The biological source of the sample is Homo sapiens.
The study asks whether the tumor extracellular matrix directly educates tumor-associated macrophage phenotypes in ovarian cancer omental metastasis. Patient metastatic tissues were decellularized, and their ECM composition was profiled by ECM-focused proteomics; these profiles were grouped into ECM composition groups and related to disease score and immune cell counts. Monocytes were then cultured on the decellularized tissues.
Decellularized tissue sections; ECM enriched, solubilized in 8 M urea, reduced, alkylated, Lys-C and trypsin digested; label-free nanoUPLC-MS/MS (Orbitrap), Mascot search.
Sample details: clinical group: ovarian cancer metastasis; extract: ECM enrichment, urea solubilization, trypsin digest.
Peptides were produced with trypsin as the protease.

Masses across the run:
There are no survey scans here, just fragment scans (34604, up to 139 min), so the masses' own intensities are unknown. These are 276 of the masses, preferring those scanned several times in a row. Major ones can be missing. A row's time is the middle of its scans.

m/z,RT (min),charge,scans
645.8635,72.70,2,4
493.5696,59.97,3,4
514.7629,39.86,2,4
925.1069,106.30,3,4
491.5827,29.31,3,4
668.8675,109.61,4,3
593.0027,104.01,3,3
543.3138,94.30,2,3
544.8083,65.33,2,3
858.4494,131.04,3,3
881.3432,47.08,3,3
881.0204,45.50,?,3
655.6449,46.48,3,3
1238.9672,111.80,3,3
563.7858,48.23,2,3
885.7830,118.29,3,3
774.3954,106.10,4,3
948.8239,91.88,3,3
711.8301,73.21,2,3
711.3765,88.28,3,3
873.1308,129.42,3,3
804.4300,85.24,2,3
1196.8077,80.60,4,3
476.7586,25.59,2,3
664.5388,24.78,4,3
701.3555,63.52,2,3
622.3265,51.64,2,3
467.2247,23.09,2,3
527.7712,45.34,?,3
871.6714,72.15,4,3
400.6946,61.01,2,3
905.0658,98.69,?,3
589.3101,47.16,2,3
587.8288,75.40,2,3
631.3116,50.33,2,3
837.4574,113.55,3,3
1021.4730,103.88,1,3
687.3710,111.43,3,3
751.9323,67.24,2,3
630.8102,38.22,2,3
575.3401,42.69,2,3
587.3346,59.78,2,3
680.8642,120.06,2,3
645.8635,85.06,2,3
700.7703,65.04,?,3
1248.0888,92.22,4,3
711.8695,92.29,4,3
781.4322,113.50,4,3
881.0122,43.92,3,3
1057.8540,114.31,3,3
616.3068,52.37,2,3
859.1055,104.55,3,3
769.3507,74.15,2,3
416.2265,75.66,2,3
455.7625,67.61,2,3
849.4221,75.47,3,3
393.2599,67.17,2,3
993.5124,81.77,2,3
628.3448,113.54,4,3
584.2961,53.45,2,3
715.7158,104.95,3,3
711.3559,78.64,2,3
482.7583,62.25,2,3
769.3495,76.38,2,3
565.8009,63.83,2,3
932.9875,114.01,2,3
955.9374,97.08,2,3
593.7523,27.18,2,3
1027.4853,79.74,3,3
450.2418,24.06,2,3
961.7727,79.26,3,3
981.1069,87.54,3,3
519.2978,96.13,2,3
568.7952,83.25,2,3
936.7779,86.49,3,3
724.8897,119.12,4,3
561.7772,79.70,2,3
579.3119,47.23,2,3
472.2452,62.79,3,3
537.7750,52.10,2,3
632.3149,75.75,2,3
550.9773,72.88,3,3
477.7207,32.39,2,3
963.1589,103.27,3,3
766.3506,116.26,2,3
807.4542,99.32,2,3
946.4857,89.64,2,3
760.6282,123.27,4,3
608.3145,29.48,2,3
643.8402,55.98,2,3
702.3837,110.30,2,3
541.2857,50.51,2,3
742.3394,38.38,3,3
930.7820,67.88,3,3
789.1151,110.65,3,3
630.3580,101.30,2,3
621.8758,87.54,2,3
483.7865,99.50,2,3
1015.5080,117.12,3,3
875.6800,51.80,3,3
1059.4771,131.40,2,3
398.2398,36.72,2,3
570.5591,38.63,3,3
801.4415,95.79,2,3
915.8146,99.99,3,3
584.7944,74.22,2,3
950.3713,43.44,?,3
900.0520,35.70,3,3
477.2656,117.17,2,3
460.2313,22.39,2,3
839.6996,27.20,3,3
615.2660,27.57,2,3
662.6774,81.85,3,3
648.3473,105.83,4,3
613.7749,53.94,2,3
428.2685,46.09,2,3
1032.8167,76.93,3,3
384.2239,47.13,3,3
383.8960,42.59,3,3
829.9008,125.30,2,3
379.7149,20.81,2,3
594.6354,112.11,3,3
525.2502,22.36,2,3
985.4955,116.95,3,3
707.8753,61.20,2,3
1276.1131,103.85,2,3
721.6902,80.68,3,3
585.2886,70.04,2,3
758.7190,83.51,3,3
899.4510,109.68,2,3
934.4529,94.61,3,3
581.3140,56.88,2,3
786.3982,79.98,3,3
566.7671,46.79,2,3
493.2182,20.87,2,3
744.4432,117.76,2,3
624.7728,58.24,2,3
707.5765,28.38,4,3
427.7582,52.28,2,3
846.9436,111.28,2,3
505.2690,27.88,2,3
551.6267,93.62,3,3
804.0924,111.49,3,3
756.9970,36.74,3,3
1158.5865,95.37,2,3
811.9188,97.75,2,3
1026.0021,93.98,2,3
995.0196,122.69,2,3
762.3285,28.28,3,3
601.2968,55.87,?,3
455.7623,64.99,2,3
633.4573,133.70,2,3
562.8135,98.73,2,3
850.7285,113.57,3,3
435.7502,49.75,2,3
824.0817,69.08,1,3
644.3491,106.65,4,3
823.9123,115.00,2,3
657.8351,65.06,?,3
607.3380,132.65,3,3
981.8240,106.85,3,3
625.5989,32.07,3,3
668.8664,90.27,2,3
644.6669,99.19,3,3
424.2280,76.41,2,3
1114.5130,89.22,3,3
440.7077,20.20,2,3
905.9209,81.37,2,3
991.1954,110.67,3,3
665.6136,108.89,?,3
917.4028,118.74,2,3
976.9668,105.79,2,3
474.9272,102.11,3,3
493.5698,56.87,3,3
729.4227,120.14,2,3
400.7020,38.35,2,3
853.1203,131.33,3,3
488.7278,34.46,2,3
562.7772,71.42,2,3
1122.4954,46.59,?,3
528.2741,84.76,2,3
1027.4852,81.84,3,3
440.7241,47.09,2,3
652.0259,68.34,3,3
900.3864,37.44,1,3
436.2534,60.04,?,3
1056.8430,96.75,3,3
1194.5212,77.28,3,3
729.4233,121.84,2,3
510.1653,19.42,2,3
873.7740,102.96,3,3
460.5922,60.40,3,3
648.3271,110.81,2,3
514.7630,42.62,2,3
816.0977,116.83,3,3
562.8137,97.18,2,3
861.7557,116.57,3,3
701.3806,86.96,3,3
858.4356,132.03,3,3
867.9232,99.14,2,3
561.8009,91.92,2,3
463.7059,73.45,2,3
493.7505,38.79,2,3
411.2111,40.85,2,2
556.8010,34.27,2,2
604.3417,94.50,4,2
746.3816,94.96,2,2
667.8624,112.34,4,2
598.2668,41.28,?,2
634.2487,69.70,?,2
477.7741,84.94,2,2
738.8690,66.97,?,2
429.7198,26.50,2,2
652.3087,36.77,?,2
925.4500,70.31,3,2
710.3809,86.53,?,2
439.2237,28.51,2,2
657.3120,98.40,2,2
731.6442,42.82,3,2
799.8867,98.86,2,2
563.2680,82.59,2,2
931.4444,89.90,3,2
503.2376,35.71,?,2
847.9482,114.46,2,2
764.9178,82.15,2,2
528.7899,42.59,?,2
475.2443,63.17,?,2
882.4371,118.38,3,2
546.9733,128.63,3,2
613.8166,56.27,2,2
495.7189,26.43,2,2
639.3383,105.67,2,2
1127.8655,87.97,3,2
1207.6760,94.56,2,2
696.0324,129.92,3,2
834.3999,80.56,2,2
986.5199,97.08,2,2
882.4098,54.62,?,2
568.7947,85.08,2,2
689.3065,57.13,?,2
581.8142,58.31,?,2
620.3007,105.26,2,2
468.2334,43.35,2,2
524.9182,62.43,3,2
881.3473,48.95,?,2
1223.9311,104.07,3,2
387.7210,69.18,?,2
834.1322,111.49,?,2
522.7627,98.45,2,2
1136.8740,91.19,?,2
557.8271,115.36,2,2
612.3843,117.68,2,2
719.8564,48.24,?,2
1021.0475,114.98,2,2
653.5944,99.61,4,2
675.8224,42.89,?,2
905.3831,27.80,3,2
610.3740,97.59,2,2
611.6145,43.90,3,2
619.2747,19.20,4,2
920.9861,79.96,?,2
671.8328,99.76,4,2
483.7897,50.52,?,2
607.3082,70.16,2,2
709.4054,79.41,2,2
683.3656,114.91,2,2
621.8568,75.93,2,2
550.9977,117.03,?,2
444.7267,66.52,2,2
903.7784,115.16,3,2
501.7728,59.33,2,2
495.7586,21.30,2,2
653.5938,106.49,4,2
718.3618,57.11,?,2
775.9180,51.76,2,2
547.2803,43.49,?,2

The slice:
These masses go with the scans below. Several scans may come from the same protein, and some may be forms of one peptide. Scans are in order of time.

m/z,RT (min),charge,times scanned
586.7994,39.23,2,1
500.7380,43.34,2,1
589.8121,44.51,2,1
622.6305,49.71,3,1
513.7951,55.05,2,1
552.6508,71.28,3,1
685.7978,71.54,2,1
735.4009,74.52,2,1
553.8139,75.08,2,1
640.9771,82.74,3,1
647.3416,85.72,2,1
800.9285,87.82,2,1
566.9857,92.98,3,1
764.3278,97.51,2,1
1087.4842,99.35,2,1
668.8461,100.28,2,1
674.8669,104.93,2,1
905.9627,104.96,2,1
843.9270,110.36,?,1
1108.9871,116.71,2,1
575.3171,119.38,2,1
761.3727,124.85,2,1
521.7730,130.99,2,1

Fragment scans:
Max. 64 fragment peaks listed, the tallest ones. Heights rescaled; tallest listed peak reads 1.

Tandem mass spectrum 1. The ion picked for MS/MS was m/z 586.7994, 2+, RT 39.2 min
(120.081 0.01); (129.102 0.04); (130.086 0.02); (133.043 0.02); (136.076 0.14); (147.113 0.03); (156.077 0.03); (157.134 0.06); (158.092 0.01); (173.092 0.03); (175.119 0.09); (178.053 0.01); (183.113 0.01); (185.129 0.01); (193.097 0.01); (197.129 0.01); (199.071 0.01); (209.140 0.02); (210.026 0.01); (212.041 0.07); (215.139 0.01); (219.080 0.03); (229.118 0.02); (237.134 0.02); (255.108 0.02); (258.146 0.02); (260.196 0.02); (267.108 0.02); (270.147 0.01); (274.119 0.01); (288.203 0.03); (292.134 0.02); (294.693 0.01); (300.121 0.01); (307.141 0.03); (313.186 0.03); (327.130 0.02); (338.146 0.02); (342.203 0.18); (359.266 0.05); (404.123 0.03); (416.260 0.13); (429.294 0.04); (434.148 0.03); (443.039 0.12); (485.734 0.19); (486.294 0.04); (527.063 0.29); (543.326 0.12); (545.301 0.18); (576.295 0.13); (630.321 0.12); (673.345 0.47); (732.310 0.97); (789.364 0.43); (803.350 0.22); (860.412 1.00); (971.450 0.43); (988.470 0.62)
Identified fragments: 175.119 = y1; 288.203 = y2; 416.260 = y3; 545.301 = y4; 860.412 = y7; 988.470 = y8; 185.129 = b2; 313.186 = b3; 158.092 = y1-NH3; 971.450 = y8-NH3; 485.734 = y8-H2O²⁺; 157.134 = a2
ID: AIQADEEQLR, very strong

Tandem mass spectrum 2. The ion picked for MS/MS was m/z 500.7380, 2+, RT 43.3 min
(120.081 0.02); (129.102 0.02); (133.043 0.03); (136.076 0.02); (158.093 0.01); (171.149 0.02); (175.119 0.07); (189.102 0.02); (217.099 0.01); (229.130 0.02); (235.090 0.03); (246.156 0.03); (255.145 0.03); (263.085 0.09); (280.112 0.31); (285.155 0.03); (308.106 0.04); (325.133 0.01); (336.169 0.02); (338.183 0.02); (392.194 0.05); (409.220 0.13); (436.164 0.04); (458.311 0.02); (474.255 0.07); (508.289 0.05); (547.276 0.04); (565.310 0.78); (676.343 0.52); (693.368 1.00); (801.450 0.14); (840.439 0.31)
Identified fragments: 175.119 = y1; 565.310 = y4; 693.368 = y5; 840.439 = y6; 308.106 = b2; 436.164 = b3; 158.093 = y1-NH3; 676.343 = y5-NH3; 133.043 = a1; 280.112 = a2; 120.081 = Imm-F; 136.076 = Imm-Y
ID: C(cam)FQYLNR, strong

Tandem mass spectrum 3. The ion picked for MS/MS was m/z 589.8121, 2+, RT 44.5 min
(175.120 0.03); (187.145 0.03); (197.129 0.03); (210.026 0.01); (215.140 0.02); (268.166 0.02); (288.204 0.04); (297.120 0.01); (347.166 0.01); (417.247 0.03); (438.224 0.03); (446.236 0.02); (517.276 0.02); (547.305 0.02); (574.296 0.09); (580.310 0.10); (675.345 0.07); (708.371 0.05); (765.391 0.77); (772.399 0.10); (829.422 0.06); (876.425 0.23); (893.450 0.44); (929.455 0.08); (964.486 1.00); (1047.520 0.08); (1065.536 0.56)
Identified fragments: 175.120 = y1; 288.204 = y2; 417.247 = y3; 580.310 = y4; 708.371 = y5; 765.391 = y6; 893.450 = y7; 964.486 = y8; 1065.536 = y9; 215.140 = b2; 876.425 = y7-NH3; 438.224 = y7-H2O²⁺; 1047.520 = y9-H2O; 197.129 = b2-H2O; 268.166 = b3-H2O; 187.145 = a2
ID: ITAQGQYELR, very strong
Apparently also in the isolation window: GEQGFM(ox)GNTGPTGAVGDR (3+), giving 347.166 = y3; 446.236 = y4; 517.276 = y5; 574.296 = y6; 675.345 = y7; 772.399 = y8; 829.422 = y9

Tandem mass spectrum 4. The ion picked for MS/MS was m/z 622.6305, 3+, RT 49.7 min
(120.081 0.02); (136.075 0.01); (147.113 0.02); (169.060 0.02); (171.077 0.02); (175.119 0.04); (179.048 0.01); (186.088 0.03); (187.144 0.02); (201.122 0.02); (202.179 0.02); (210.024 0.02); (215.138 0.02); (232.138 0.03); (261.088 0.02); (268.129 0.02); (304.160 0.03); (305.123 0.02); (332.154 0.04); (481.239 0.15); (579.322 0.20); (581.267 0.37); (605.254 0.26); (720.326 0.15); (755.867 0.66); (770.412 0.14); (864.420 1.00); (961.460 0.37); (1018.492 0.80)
Identified fragments: 175.119 = y1; 232.138 = y2; 581.267 = y5; 864.420 = y8; 961.460 = y9; 481.239 = y9²⁺; 1018.492 = y10; 755.867 = y15²⁺; 186.088 = b2; 720.326 = b8; 169.060 = b2-NH3; 171.077 = P(ox)G internal; 268.129 = P(ox)GP internal; 136.075 = Imm-Y
ID: GQP(ox)GPP(ox)GPQGPP(ox)GIGYEGR, moderate

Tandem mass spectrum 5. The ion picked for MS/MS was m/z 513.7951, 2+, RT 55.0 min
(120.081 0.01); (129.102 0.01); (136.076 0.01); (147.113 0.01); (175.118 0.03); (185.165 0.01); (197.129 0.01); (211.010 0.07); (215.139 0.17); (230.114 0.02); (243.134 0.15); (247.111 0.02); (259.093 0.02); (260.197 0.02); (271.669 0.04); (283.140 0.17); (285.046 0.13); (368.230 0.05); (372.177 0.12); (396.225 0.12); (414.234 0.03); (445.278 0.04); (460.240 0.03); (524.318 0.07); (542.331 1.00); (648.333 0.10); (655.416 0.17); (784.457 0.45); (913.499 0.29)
Identified fragments: 147.113 = y1; 260.197 = y2; 445.278 = y4; 542.331 = y5; 271.669 = y5²⁺; 655.416 = y6; 784.457 = y7; 913.499 = y8; 243.134 = b2; 372.177 = b3; 129.102 = y1-H2O; 215.139 = a2; 259.093 = EE internal; 283.140 = PGQ internal; 396.225 = LPGQ internal
ID: LEELPGQLK, very strong

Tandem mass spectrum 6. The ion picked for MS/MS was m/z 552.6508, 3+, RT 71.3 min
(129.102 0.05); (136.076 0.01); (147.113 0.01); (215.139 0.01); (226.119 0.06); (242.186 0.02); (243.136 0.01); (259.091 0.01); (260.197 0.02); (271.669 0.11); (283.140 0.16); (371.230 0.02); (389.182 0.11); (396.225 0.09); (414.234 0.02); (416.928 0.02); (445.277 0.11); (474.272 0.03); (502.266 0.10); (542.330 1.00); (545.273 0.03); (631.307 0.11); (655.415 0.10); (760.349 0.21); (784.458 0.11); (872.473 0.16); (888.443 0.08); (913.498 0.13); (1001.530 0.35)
Relative to scan 5, this peptide measures about 629.35 Da heavier. Shared peaks include that scan's y1, y2, y4, y5, y5²⁺, y6, y7 and y8. Moved by the same mass: that scan's b3 to 1001.530 (b8 here).
Identified fragments: 147.113 = y1; 260.197 = y2; 445.277 = y4; 542.330 = y5; 271.669 = y5²⁺; 655.415 = y6; 784.458 = y7; 913.498 = y8; 242.186 = b2; 1001.530 = b8; 129.102 = y1-H2O; 371.230 = y3-NH3; 215.139 = LE-CO internal; 226.119 = PQ internal; 243.136 = LE internal; 259.091 = EE internal; 283.140 = PGQ internal; 389.182 = PQY internal; 396.225 = LPGQ internal; 502.266 = PQYL internal; 631.307 = PQYLE internal; 760.349 = PQYLEE internal; 136.076 = Imm-Y
ID: LKPQYLEELPGQLK, very strong

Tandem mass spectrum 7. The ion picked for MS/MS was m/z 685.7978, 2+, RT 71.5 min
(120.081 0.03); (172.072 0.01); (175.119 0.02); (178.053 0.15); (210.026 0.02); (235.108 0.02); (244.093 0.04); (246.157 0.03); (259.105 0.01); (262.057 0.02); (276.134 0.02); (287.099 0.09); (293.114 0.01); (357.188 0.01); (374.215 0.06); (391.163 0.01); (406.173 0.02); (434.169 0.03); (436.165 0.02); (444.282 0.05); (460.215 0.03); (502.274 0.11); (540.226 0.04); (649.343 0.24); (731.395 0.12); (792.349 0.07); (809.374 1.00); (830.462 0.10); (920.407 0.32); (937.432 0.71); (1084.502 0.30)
Identified fragments: 175.119 = y1; 246.157 = y2; 374.215 = y3; 502.274 = y4; 649.343 = y5; 809.374 = y6; 937.432 = y7; 1084.502 = y8; 172.072 = b2; 287.099 = b3; 434.169 = b4; 357.188 = y3-NH3; 792.349 = y6-NH3; 920.407 = y7-NH3; 259.105 = a3; 406.173 = a4; 276.134 = FQ internal; 391.163 = DFQ internal; 436.165 = FQC(cam) internal; 120.081 = Imm-F
ID: (carb)-GADFQC(cam)FQQAR, strong

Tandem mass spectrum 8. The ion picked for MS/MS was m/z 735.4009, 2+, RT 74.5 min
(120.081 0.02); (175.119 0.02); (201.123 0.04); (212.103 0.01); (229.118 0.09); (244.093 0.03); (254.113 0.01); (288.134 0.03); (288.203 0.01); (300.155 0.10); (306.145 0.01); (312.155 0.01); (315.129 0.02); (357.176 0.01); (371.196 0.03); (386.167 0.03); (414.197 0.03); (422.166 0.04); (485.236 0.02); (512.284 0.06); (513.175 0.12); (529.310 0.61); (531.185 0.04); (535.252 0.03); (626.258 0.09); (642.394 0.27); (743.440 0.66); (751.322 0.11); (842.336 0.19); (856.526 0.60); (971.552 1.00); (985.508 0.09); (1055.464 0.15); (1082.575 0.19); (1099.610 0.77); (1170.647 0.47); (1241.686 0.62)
Identified fragments: 175.119 = y1; 288.203 = y2; 529.310 = y5; 642.394 = y6; 743.440 = y7; 856.526 = y8; 971.552 = y9; 1099.610 = y10; 1170.647 = y11; 1241.686 = y12; 229.118 = b2; 300.155 = b3; 371.196 = b4; 512.284 = y5-NH3; 1082.575 = y10-NH3; 201.123 = a2; 244.093 = QN(deam) internal; 315.129 = AQN(deam) internal; 357.176 = QN(deam)L internal; 386.167 = AAQN(deam) internal
ID: VEAAQN(deam)LTLPGSLR, very strong

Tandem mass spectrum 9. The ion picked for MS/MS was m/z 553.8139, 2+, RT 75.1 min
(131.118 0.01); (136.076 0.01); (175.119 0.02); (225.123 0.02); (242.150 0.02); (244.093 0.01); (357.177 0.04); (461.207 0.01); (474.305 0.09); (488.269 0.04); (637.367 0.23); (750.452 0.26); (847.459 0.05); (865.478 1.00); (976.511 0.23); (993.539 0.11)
Identified fragments: 175.119 = y1; 474.305 = y4; 637.367 = y5; 750.452 = y6; 865.478 = y7; 993.539 = y8; 242.150 = b2; 357.177 = b3; 976.511 = y8-NH3; 488.269 = y8-H2O²⁺; 225.123 = b2-NH3; 244.093 = QD internal; 136.076 = Imm-Y
ID: LQDLYSIVR, very strong

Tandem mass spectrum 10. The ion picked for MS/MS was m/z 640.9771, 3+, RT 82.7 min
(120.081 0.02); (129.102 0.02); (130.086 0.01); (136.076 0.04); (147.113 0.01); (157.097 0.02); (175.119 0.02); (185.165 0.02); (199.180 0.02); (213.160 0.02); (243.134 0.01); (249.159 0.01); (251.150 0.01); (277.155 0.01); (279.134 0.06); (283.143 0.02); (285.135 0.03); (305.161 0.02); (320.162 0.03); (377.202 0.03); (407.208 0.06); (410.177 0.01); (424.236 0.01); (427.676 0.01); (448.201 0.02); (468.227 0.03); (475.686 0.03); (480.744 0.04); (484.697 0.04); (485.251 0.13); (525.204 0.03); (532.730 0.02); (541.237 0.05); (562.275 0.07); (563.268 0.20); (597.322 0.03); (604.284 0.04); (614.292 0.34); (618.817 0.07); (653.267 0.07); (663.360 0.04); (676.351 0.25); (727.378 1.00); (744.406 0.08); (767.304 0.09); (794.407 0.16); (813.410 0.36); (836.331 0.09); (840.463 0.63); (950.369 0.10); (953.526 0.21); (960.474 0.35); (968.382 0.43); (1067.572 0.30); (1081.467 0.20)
Identified fragments: 175.119 = y1; 485.251 = y3; 614.292 = y4; 727.378 = y5; 840.463 = y6; 410.177 = b4; 525.204 = b5; 653.267 = b6; 767.304 = b7; 427.676 = b8²⁺; 968.382 = b9; 484.697 = b9²⁺; 1081.467 = b10; 541.237 = b10²⁺; 305.161 = y2-NH3; 468.227 = y3-NH3; 836.331 = b8-H2O; 950.369 = b9-H2O; 475.686 = b9-H2O²⁺; 532.730 = b10-NH3²⁺; 243.134 = IE internal; 120.081 = Imm-F; 136.076 = Imm-Y
ID: NSAHDQNSNLLIEYFR, very strong

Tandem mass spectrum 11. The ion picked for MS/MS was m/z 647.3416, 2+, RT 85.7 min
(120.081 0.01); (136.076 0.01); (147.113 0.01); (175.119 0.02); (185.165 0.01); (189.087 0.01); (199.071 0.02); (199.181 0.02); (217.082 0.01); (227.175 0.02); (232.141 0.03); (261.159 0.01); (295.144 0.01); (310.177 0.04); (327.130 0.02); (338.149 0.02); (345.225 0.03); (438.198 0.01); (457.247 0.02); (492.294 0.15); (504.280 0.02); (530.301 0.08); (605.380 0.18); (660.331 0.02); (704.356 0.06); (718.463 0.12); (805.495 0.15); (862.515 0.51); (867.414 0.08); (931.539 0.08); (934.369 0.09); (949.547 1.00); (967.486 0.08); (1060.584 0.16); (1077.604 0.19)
Identified fragments: 175.119 = y1; 232.141 = y2; 345.225 = y3; 492.294 = y4; 605.380 = y5; 718.463 = y6; 805.495 = y7; 862.515 = y8; 949.547 = y9; 1077.604 = y10; 217.082 = b2; 931.539 = y9-H2O; 1060.584 = y10-NH3; 530.301 = y10-H2O²⁺; 199.071 = b2-H2O; 327.130 = b3-H2O; 189.087 = a2; 199.181 = LL-CO internal; 227.175 = LL internal; 261.159 = LF internal; 120.081 = Imm-F
ID: DTQSGSLLFIGR, very strong

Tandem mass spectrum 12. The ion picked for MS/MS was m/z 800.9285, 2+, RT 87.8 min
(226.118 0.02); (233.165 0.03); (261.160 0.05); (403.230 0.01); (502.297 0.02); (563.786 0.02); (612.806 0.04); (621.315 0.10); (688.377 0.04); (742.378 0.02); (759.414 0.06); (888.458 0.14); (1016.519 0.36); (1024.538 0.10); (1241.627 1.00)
Identified fragments: 403.230 = y3; 502.297 = y4; 688.377 = y5; 759.414 = y6; 888.458 = y7; 1016.519 = y8; 1241.627 = y10; 621.315 = y10²⁺; 261.160 = b2; 563.786 = y9-H2O²⁺; 612.806 = y10-NH3²⁺; 233.165 = a2; 226.118 = PQ internal
ID: LFVPQQEAWVVER, very strong

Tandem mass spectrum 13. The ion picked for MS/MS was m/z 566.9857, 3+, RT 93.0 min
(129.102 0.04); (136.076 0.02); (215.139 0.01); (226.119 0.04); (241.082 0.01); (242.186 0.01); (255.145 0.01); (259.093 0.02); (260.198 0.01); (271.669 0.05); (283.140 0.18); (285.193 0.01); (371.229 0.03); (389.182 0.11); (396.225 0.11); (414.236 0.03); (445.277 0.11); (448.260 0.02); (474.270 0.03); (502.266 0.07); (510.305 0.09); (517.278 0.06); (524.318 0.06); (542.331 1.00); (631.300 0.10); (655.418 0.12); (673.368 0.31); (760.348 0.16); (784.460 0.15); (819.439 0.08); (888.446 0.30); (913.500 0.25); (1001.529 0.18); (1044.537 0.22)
Compared with scan 6, this peptide measures about 43.00 Da heavier. Recurring here: that scan's y2, y4, y5, y5²⁺, y6, y7 and y8. Shifted by that mass: scan 6's b2 to 285.193, b8 to 1044.537.
Identified fragments: 260.198 = y2; 445.277 = y4; 542.331 = y5; 271.669 = y5²⁺; 655.418 = y6; 784.460 = y7; 913.500 = y8; 285.193 = b2; 510.305 = b4; 673.368 = b5; 1044.537 = b8; 242.186 = y2-H2O; 371.229 = y3-NH3; 129.102 = a1; 226.119 = PQ internal; 241.082 = EE-H2O internal; 259.093 = EE internal; 283.140 = PGQ internal; 389.182 = PQY internal; 396.225 = LPGQ internal; 502.266 = PQYL internal; 517.278 = KPQY internal; 760.348 = PQYLEE internal; 136.076 = Imm-Y
ID: (carb)-LKPQYLEELPGQLK, strong

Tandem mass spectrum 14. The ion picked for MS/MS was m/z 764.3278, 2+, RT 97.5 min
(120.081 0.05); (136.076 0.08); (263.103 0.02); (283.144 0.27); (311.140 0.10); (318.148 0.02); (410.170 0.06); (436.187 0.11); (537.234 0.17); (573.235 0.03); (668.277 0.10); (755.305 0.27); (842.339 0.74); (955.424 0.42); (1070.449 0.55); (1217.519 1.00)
Identified fragments: 436.187 = y3; 537.234 = y4; 668.277 = y5; 755.305 = y6; 842.339 = y7; 955.424 = y8; 1070.449 = y9; 1217.519 = y10; 311.140 = b2; 573.235 = b4; 283.144 = a2; 263.103 = FN(deam) internal; 410.170 = FFN(deam) internal; 120.081 = Imm-F; 136.076 = Imm-Y
ID: YFFN(deam)LSSMTC(cam)EK, very strong

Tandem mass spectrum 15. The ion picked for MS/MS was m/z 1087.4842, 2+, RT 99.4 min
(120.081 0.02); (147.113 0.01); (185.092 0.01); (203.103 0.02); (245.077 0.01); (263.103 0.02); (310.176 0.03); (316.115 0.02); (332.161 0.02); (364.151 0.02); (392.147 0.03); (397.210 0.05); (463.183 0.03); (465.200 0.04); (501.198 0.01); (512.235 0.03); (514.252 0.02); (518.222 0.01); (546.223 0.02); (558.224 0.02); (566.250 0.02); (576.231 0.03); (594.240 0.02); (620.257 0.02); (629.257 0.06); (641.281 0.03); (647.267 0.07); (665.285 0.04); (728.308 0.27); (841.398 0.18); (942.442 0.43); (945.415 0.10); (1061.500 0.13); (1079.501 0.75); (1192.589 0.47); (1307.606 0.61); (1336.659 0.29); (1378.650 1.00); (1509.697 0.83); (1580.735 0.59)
Identified fragments: 147.113 = y1; 310.176 = y2; 397.210 = y3; 512.235 = y4; 641.281 = y5; 728.308 = y6; 841.398 = y7; 942.442 = y8; 1079.501 = y9; 1192.589 = y10; 1307.606 = y11; 1378.650 = y12; 1509.697 = y13; 1580.735 = y14; 203.103 = b2; 465.200 = b4; 594.240 = b5; 665.285 = b6; 1061.500 = y9-H2O; 185.092 = b2-H2O; 332.161 = b3-H2O; 576.231 = b5-H2O; 647.267 = b6-H2O; 566.250 = a5; 245.077 = DE internal; 263.103 = FD internal; 316.115 = DEA internal; 364.151 = TFD internal; 392.147 = FDE internal; 463.183 = FDEA internal; 120.081 = Imm-F
ID: TTFDEAMADLHTLSEDSYK, very strong

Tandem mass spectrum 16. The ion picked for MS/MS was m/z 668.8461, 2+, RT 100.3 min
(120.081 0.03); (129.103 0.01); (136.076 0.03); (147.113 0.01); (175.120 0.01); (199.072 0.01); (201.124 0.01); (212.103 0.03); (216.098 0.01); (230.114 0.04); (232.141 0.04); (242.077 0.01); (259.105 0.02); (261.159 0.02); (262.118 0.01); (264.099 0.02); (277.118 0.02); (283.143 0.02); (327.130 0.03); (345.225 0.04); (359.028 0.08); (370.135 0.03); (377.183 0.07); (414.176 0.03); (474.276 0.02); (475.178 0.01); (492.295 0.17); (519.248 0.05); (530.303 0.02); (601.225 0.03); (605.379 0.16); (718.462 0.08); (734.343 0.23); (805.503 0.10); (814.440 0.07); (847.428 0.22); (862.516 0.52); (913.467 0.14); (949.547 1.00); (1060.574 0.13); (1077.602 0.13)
Compared with scan 11, the neutral mass is about 43.01 Da heavier. The peaks in common include scan 11's y3, y4, y5, y6, y7, y8, y9 and y10.
Identified fragments: 175.120 = y1; 232.141 = y2; 345.225 = y3; 492.295 = y4; 605.379 = y5; 718.462 = y6; 805.503 = y7; 862.516 = y8; 949.547 = y9; 1077.602 = y10; 475.178 = b4; 1060.574 = y10-NH3; 530.303 = y10-H2O²⁺; 242.077 = b2-H2O; 370.135 = b3-H2O; 601.225 = b6-H2O; 201.124 = SL internal; 212.103 = TQ-H2O internal; 216.098 = QS internal; 230.114 = TQ internal; 261.159 = LF internal; 120.081 = Imm-F
ID: (carb)-DTQSGSLLFIGR, strong

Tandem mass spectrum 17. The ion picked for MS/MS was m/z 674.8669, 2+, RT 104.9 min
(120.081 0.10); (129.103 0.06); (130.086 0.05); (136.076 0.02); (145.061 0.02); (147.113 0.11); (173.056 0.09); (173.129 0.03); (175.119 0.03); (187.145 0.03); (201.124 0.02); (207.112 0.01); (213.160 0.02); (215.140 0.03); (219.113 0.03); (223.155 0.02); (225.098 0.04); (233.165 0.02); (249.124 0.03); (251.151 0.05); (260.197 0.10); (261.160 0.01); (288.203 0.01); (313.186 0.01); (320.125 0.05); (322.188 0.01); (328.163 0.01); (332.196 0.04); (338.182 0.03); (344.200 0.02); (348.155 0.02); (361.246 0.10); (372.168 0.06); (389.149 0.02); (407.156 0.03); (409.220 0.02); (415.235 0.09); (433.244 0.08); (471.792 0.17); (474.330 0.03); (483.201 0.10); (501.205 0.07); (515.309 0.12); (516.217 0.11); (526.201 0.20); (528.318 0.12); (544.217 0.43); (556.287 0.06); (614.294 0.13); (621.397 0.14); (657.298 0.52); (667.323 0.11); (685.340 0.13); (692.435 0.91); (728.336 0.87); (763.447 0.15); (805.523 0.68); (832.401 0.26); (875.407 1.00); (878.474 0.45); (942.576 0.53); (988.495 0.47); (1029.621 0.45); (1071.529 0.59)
Identified fragments: 147.113 = y1; 260.197 = y2; 361.246 = y3; 474.330 = y4; 621.397 = y5; 692.435 = y6; 805.523 = y7; 942.576 = y8; 471.792 = y8²⁺; 1029.621 = y9; 515.309 = y9²⁺; 173.056 = b1; 320.125 = b2; 407.156 = b3; 544.217 = b4; 657.298 = b5; 728.336 = b6; 875.407 = b7; 988.495 = b8; 129.103 = y1-H2O; 130.086 = y1-NH3; 389.149 = b3-H2O; 526.201 = b4-H2O; 1071.529 = b9-H2O; 145.061 = a1; 187.145 = LT-CO internal; 215.140 = LT internal; 219.113 = AF internal; 223.155 = HI-CO internal; 225.098 = SH internal; 233.165 = FL-CO internal; 251.151 = HI internal; 261.160 = FL internal; 322.188 = HIA internal; 332.196 = IAF internal; 338.182 = SHI internal; 372.168 = FSH internal; 409.220 = SHIA internal; 433.244 = AFLT internal; 120.081 = Imm-F
ID: (carb)-EFSHIAFLTIK, strong

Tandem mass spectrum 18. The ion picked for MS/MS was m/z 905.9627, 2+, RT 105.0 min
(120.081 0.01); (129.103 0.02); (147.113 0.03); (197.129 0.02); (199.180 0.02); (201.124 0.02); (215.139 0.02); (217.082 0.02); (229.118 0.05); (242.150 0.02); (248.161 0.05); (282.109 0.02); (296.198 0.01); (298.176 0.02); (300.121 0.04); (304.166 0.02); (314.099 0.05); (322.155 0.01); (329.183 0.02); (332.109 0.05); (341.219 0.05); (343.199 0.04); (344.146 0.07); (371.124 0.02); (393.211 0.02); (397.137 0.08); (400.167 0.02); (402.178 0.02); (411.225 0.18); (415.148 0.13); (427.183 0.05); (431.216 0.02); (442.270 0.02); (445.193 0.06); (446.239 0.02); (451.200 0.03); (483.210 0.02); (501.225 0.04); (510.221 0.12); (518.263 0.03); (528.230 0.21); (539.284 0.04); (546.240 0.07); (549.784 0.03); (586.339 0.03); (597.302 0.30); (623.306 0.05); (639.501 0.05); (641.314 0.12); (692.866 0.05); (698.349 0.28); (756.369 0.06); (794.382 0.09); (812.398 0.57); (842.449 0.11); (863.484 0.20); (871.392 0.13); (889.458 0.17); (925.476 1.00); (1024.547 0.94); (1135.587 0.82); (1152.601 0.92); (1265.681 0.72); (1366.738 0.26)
Identified fragments: 147.113 = y1; 248.161 = y2; 411.225 = y3; 597.302 = y4; 698.349 = y5; 812.398 = y6; 925.476 = y7; 1024.547 = y8; 1152.601 = y9; 1265.681 = y10; 1366.738 = y11; 229.118 = b2; 344.146 = b3; 445.193 = b4; 546.240 = b5; 129.103 = y1-H2O; 393.211 = y3-H2O; 794.382 = y6-H2O; 1135.587 = y9-NH3; 427.183 = b4-H2O; 528.230 = b5-H2O; 641.314 = b6-H2O; 201.124 = a2; 197.129 = TL-H2O internal; 215.139 = TL internal; 217.082 = DT internal; 242.150 = LQ internal; 314.099 = N(deam)DT-H2O internal; 329.183 = LNT internal; 332.109 = N(deam)DT internal; 341.219 = LQV internal; 343.199 = TLQ internal; 402.178 = NTW internal; 431.216 = DTTL internal; 451.200 = TWY internal
ID: LN(deam)DTTLQVLNTWYTK, very strong

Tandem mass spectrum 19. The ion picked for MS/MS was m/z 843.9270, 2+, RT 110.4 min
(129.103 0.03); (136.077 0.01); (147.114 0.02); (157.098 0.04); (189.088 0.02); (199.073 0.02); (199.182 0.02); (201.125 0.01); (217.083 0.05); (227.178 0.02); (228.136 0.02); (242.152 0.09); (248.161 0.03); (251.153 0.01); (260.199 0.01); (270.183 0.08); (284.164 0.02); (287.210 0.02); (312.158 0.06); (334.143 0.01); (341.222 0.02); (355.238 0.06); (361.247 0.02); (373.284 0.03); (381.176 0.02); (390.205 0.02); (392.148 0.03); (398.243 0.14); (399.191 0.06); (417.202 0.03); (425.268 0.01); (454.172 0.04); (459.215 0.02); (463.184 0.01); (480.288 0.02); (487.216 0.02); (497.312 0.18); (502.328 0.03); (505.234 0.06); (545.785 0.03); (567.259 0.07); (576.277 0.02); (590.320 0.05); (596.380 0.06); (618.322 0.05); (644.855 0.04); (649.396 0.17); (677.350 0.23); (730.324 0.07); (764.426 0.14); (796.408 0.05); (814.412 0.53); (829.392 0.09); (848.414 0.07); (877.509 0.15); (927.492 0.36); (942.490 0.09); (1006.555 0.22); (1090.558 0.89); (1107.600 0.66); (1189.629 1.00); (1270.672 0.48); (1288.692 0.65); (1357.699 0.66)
Identified fragments: 147.114 = y1; 260.199 = y2; 373.284 = y3; 502.328 = y4; 649.396 = y5; 764.426 = y6; 877.509 = y7; 1006.555 = y8; 1107.600 = y9; 1270.672 = y10; 1357.699 = y11; 217.083 = b2; 417.202 = b4; 129.103 = y1-H2O; 199.073 = b2-H2O; 312.158 = b3-H2O; 399.191 = b4-H2O; 189.088 = a2; 199.182 = LI-CO internal; 201.125 = IS internal; 227.178 = LI internal; 390.205 = FEL internal; 392.148 = DFE internal; 459.215 = TELD internal; 505.234 = ELDF internal; 136.077 = Imm-Y
ID: DTISYTELDFELIK, very strong

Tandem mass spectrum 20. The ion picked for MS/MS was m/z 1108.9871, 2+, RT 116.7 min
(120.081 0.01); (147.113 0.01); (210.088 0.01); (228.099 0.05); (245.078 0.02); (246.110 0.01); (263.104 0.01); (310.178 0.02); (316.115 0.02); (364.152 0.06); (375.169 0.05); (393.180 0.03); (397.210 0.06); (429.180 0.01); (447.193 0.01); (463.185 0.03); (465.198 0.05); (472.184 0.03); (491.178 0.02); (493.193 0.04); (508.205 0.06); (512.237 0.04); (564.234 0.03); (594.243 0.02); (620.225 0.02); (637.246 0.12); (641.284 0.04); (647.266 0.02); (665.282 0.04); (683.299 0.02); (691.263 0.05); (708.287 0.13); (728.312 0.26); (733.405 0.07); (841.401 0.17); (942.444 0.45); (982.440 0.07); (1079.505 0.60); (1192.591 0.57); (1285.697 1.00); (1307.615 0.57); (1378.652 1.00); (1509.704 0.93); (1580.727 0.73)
Against scan 15, this peptide measures about 43.01 Da heavier. Recurring here: scan 15's y7, y8, y9, y10, y11, y12, y13 and y14. Moved by the same mass: scan 15's b2 to 246.110, b4 to 508.205, b5 to 637.246, b6 to 708.287.
Identified fragments: 147.113 = y1; 310.178 = y2; 397.210 = y3; 512.237 = y4; 641.284 = y5; 728.312 = y6; 841.401 = y7; 942.444 = y8; 1079.505 = y9; 1192.591 = y10; 1307.615 = y11; 1378.652 = y12; 1509.704 = y13; 1580.727 = y14; 246.110 = b2; 393.180 = b3; 508.205 = b4; 637.246 = b5; 708.287 = b6; 228.099 = b2-H2O; 375.169 = b3-H2O; 245.078 = DE internal; 263.104 = FD internal; 316.115 = DEA internal; 364.152 = TFD internal; 463.185 = FDEA internal; 493.193 = TFDE internal; 120.081 = Imm-F
ID: (carb)-TTFDEAMADLHTLSEDSYK, moderate

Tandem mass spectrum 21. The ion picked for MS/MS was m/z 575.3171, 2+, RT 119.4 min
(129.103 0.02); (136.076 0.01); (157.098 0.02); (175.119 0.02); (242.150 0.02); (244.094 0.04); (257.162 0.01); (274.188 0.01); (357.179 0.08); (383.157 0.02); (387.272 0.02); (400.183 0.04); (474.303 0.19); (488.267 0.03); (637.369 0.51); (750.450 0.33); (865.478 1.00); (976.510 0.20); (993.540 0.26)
Relative to scan 9, this peptide measures about 43.01 Da heavier. Recurring here: scan 9's y1, y4, y5, y6, y7 and y8. Shifted by that mass: that scan's b3 to 400.183.
Identified fragments: 175.119 = y1; 274.188 = y2; 387.272 = y3; 474.303 = y4; 637.369 = y5; 750.450 = y6; 865.478 = y7; 993.540 = y8; 157.098 = b1; 400.183 = b3; 976.510 = y8-NH3; 488.267 = y8-H2O²⁺; 383.157 = b3-NH3; 129.103 = a1; 257.162 = a2; 244.094 = QD internal; 357.179 = QDL internal; 136.076 = Imm-Y
ID: (carb)-LQDLYSIVR, strong

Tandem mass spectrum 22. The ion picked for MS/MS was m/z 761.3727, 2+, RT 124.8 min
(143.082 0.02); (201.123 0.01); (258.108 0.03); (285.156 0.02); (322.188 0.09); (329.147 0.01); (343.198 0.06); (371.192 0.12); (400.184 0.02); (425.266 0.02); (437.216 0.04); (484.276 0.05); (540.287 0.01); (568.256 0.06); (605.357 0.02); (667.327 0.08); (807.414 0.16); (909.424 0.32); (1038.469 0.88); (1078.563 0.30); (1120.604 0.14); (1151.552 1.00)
Identified fragments: 322.188 = y2; 437.216 = y3; 568.256 = y4; 667.327 = y5; 909.424 = y7; 1038.469 = y8; 1151.552 = y9; 143.082 = b1; 258.108 = b2; 371.192 = b3; 484.276 = b4; 343.198 = a3
ID: (carb)-VDIIENQVMDFR, strong

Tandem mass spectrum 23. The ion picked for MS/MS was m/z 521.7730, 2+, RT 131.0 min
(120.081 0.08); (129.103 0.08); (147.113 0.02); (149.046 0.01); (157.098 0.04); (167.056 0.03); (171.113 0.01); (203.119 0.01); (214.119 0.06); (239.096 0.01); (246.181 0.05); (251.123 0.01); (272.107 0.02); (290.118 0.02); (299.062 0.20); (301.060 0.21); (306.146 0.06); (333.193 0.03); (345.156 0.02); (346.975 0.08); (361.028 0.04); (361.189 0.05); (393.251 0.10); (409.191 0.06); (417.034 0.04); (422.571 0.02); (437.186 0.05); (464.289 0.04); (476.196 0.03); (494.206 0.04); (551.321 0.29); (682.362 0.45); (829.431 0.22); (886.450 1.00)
Identified fragments: 147.113 = y1; 246.181 = y2; 393.251 = y3; 464.289 = y4; 551.321 = y5; 682.362 = y6; 829.431 = y7; 886.450 = y8; 157.098 = b1; 214.119 = b2; 361.189 = b3; 129.103 = a1; 333.193 = a3; 272.107 = MSA-H2O internal; 290.118 = MSA internal; 306.146 = SAF internal; 437.186 = FMSA internal; 120.081 = Imm-F
ID: (carb)-LGFMSAFVK, strong

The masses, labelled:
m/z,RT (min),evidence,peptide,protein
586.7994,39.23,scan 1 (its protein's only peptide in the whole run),AIQADEEQLR,NUP54 (rests on one peptide)
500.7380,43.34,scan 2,C(cam)FQYLNR,PADI2
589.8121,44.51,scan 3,ITAQGQYELR,TNC
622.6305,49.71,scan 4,GQP(ox)GPP(ox)GPQGPP(ox)GIGYEGR (uncertain),"COL18A1, if the peptide is right"
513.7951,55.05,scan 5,LEELPGQLK,GSTM3
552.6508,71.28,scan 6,LKPQYLEELPGQLK,GSTM3
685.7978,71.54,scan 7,(carb)-GADFQC(cam)FQQAR,COL18A1
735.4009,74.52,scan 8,VEAAQN(deam)LTLPGSLR,TNC
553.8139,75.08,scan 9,LQDLYSIVR,COL18A1
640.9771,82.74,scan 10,NSAHDQNSNLLIEYFR,TGM2
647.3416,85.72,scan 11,DTQSGSLLFIGR,SERPINH1
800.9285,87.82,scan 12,LFVPQQEAWVVER,STOML2
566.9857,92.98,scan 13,(carb)-LKPQYLEELPGQLK,GSTM3
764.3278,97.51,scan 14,YFFN(deam)LSSMTC(cam)EK,TFPI2
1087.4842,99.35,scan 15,TTFDEAMADLHTLSEDSYK,SFN
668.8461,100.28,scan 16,(carb)-DTQSGSLLFIGR,SERPINH1
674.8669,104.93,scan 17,(carb)-EFSHIAFLTIK,CTSA
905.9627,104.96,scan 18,LN(deam)DTTLQVLNTWYTK,OLFM4
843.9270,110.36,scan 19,DTISYTELDFELIK,OLFM4
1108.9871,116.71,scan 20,(carb)-TTFDEAMADLHTLSEDSYK (uncertain),"SFN, if the peptide is right"
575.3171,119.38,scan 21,(carb)-LQDLYSIVR,COL18A1
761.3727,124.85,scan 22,(carb)-VDIIENQVMDFR,GSTM3
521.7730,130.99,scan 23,(carb)-LGFMSAFVK,DLST

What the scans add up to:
- Scans 3 and 8: 2 peptides of Tenascin (TNC, P24821). These scans cover residues 1387-1400 and 2064-2073 of its 2201 residues.
- Scans 5, 6, 13 and 22: 3 peptides of Glutathione S-transferase Mu 3 (GSTM3, P21266). These scans cover residues 101-112 and 127-140 of its 225 residues.
- Scans 7, 9 and 21: 2 peptides of Collagen alpha-1(XVIII) chain (COL18A1, P39060). These scans cover residues 1599-1609 and 1625-1633 of its 1754 residues. Scan 4 may belong here too.
- Scans 18 and 19: 2 peptides of Olfactomedin-4 (OLFM4, Q6UX06). These scans cover residues 147-160 and 410-424 of its 510 residues.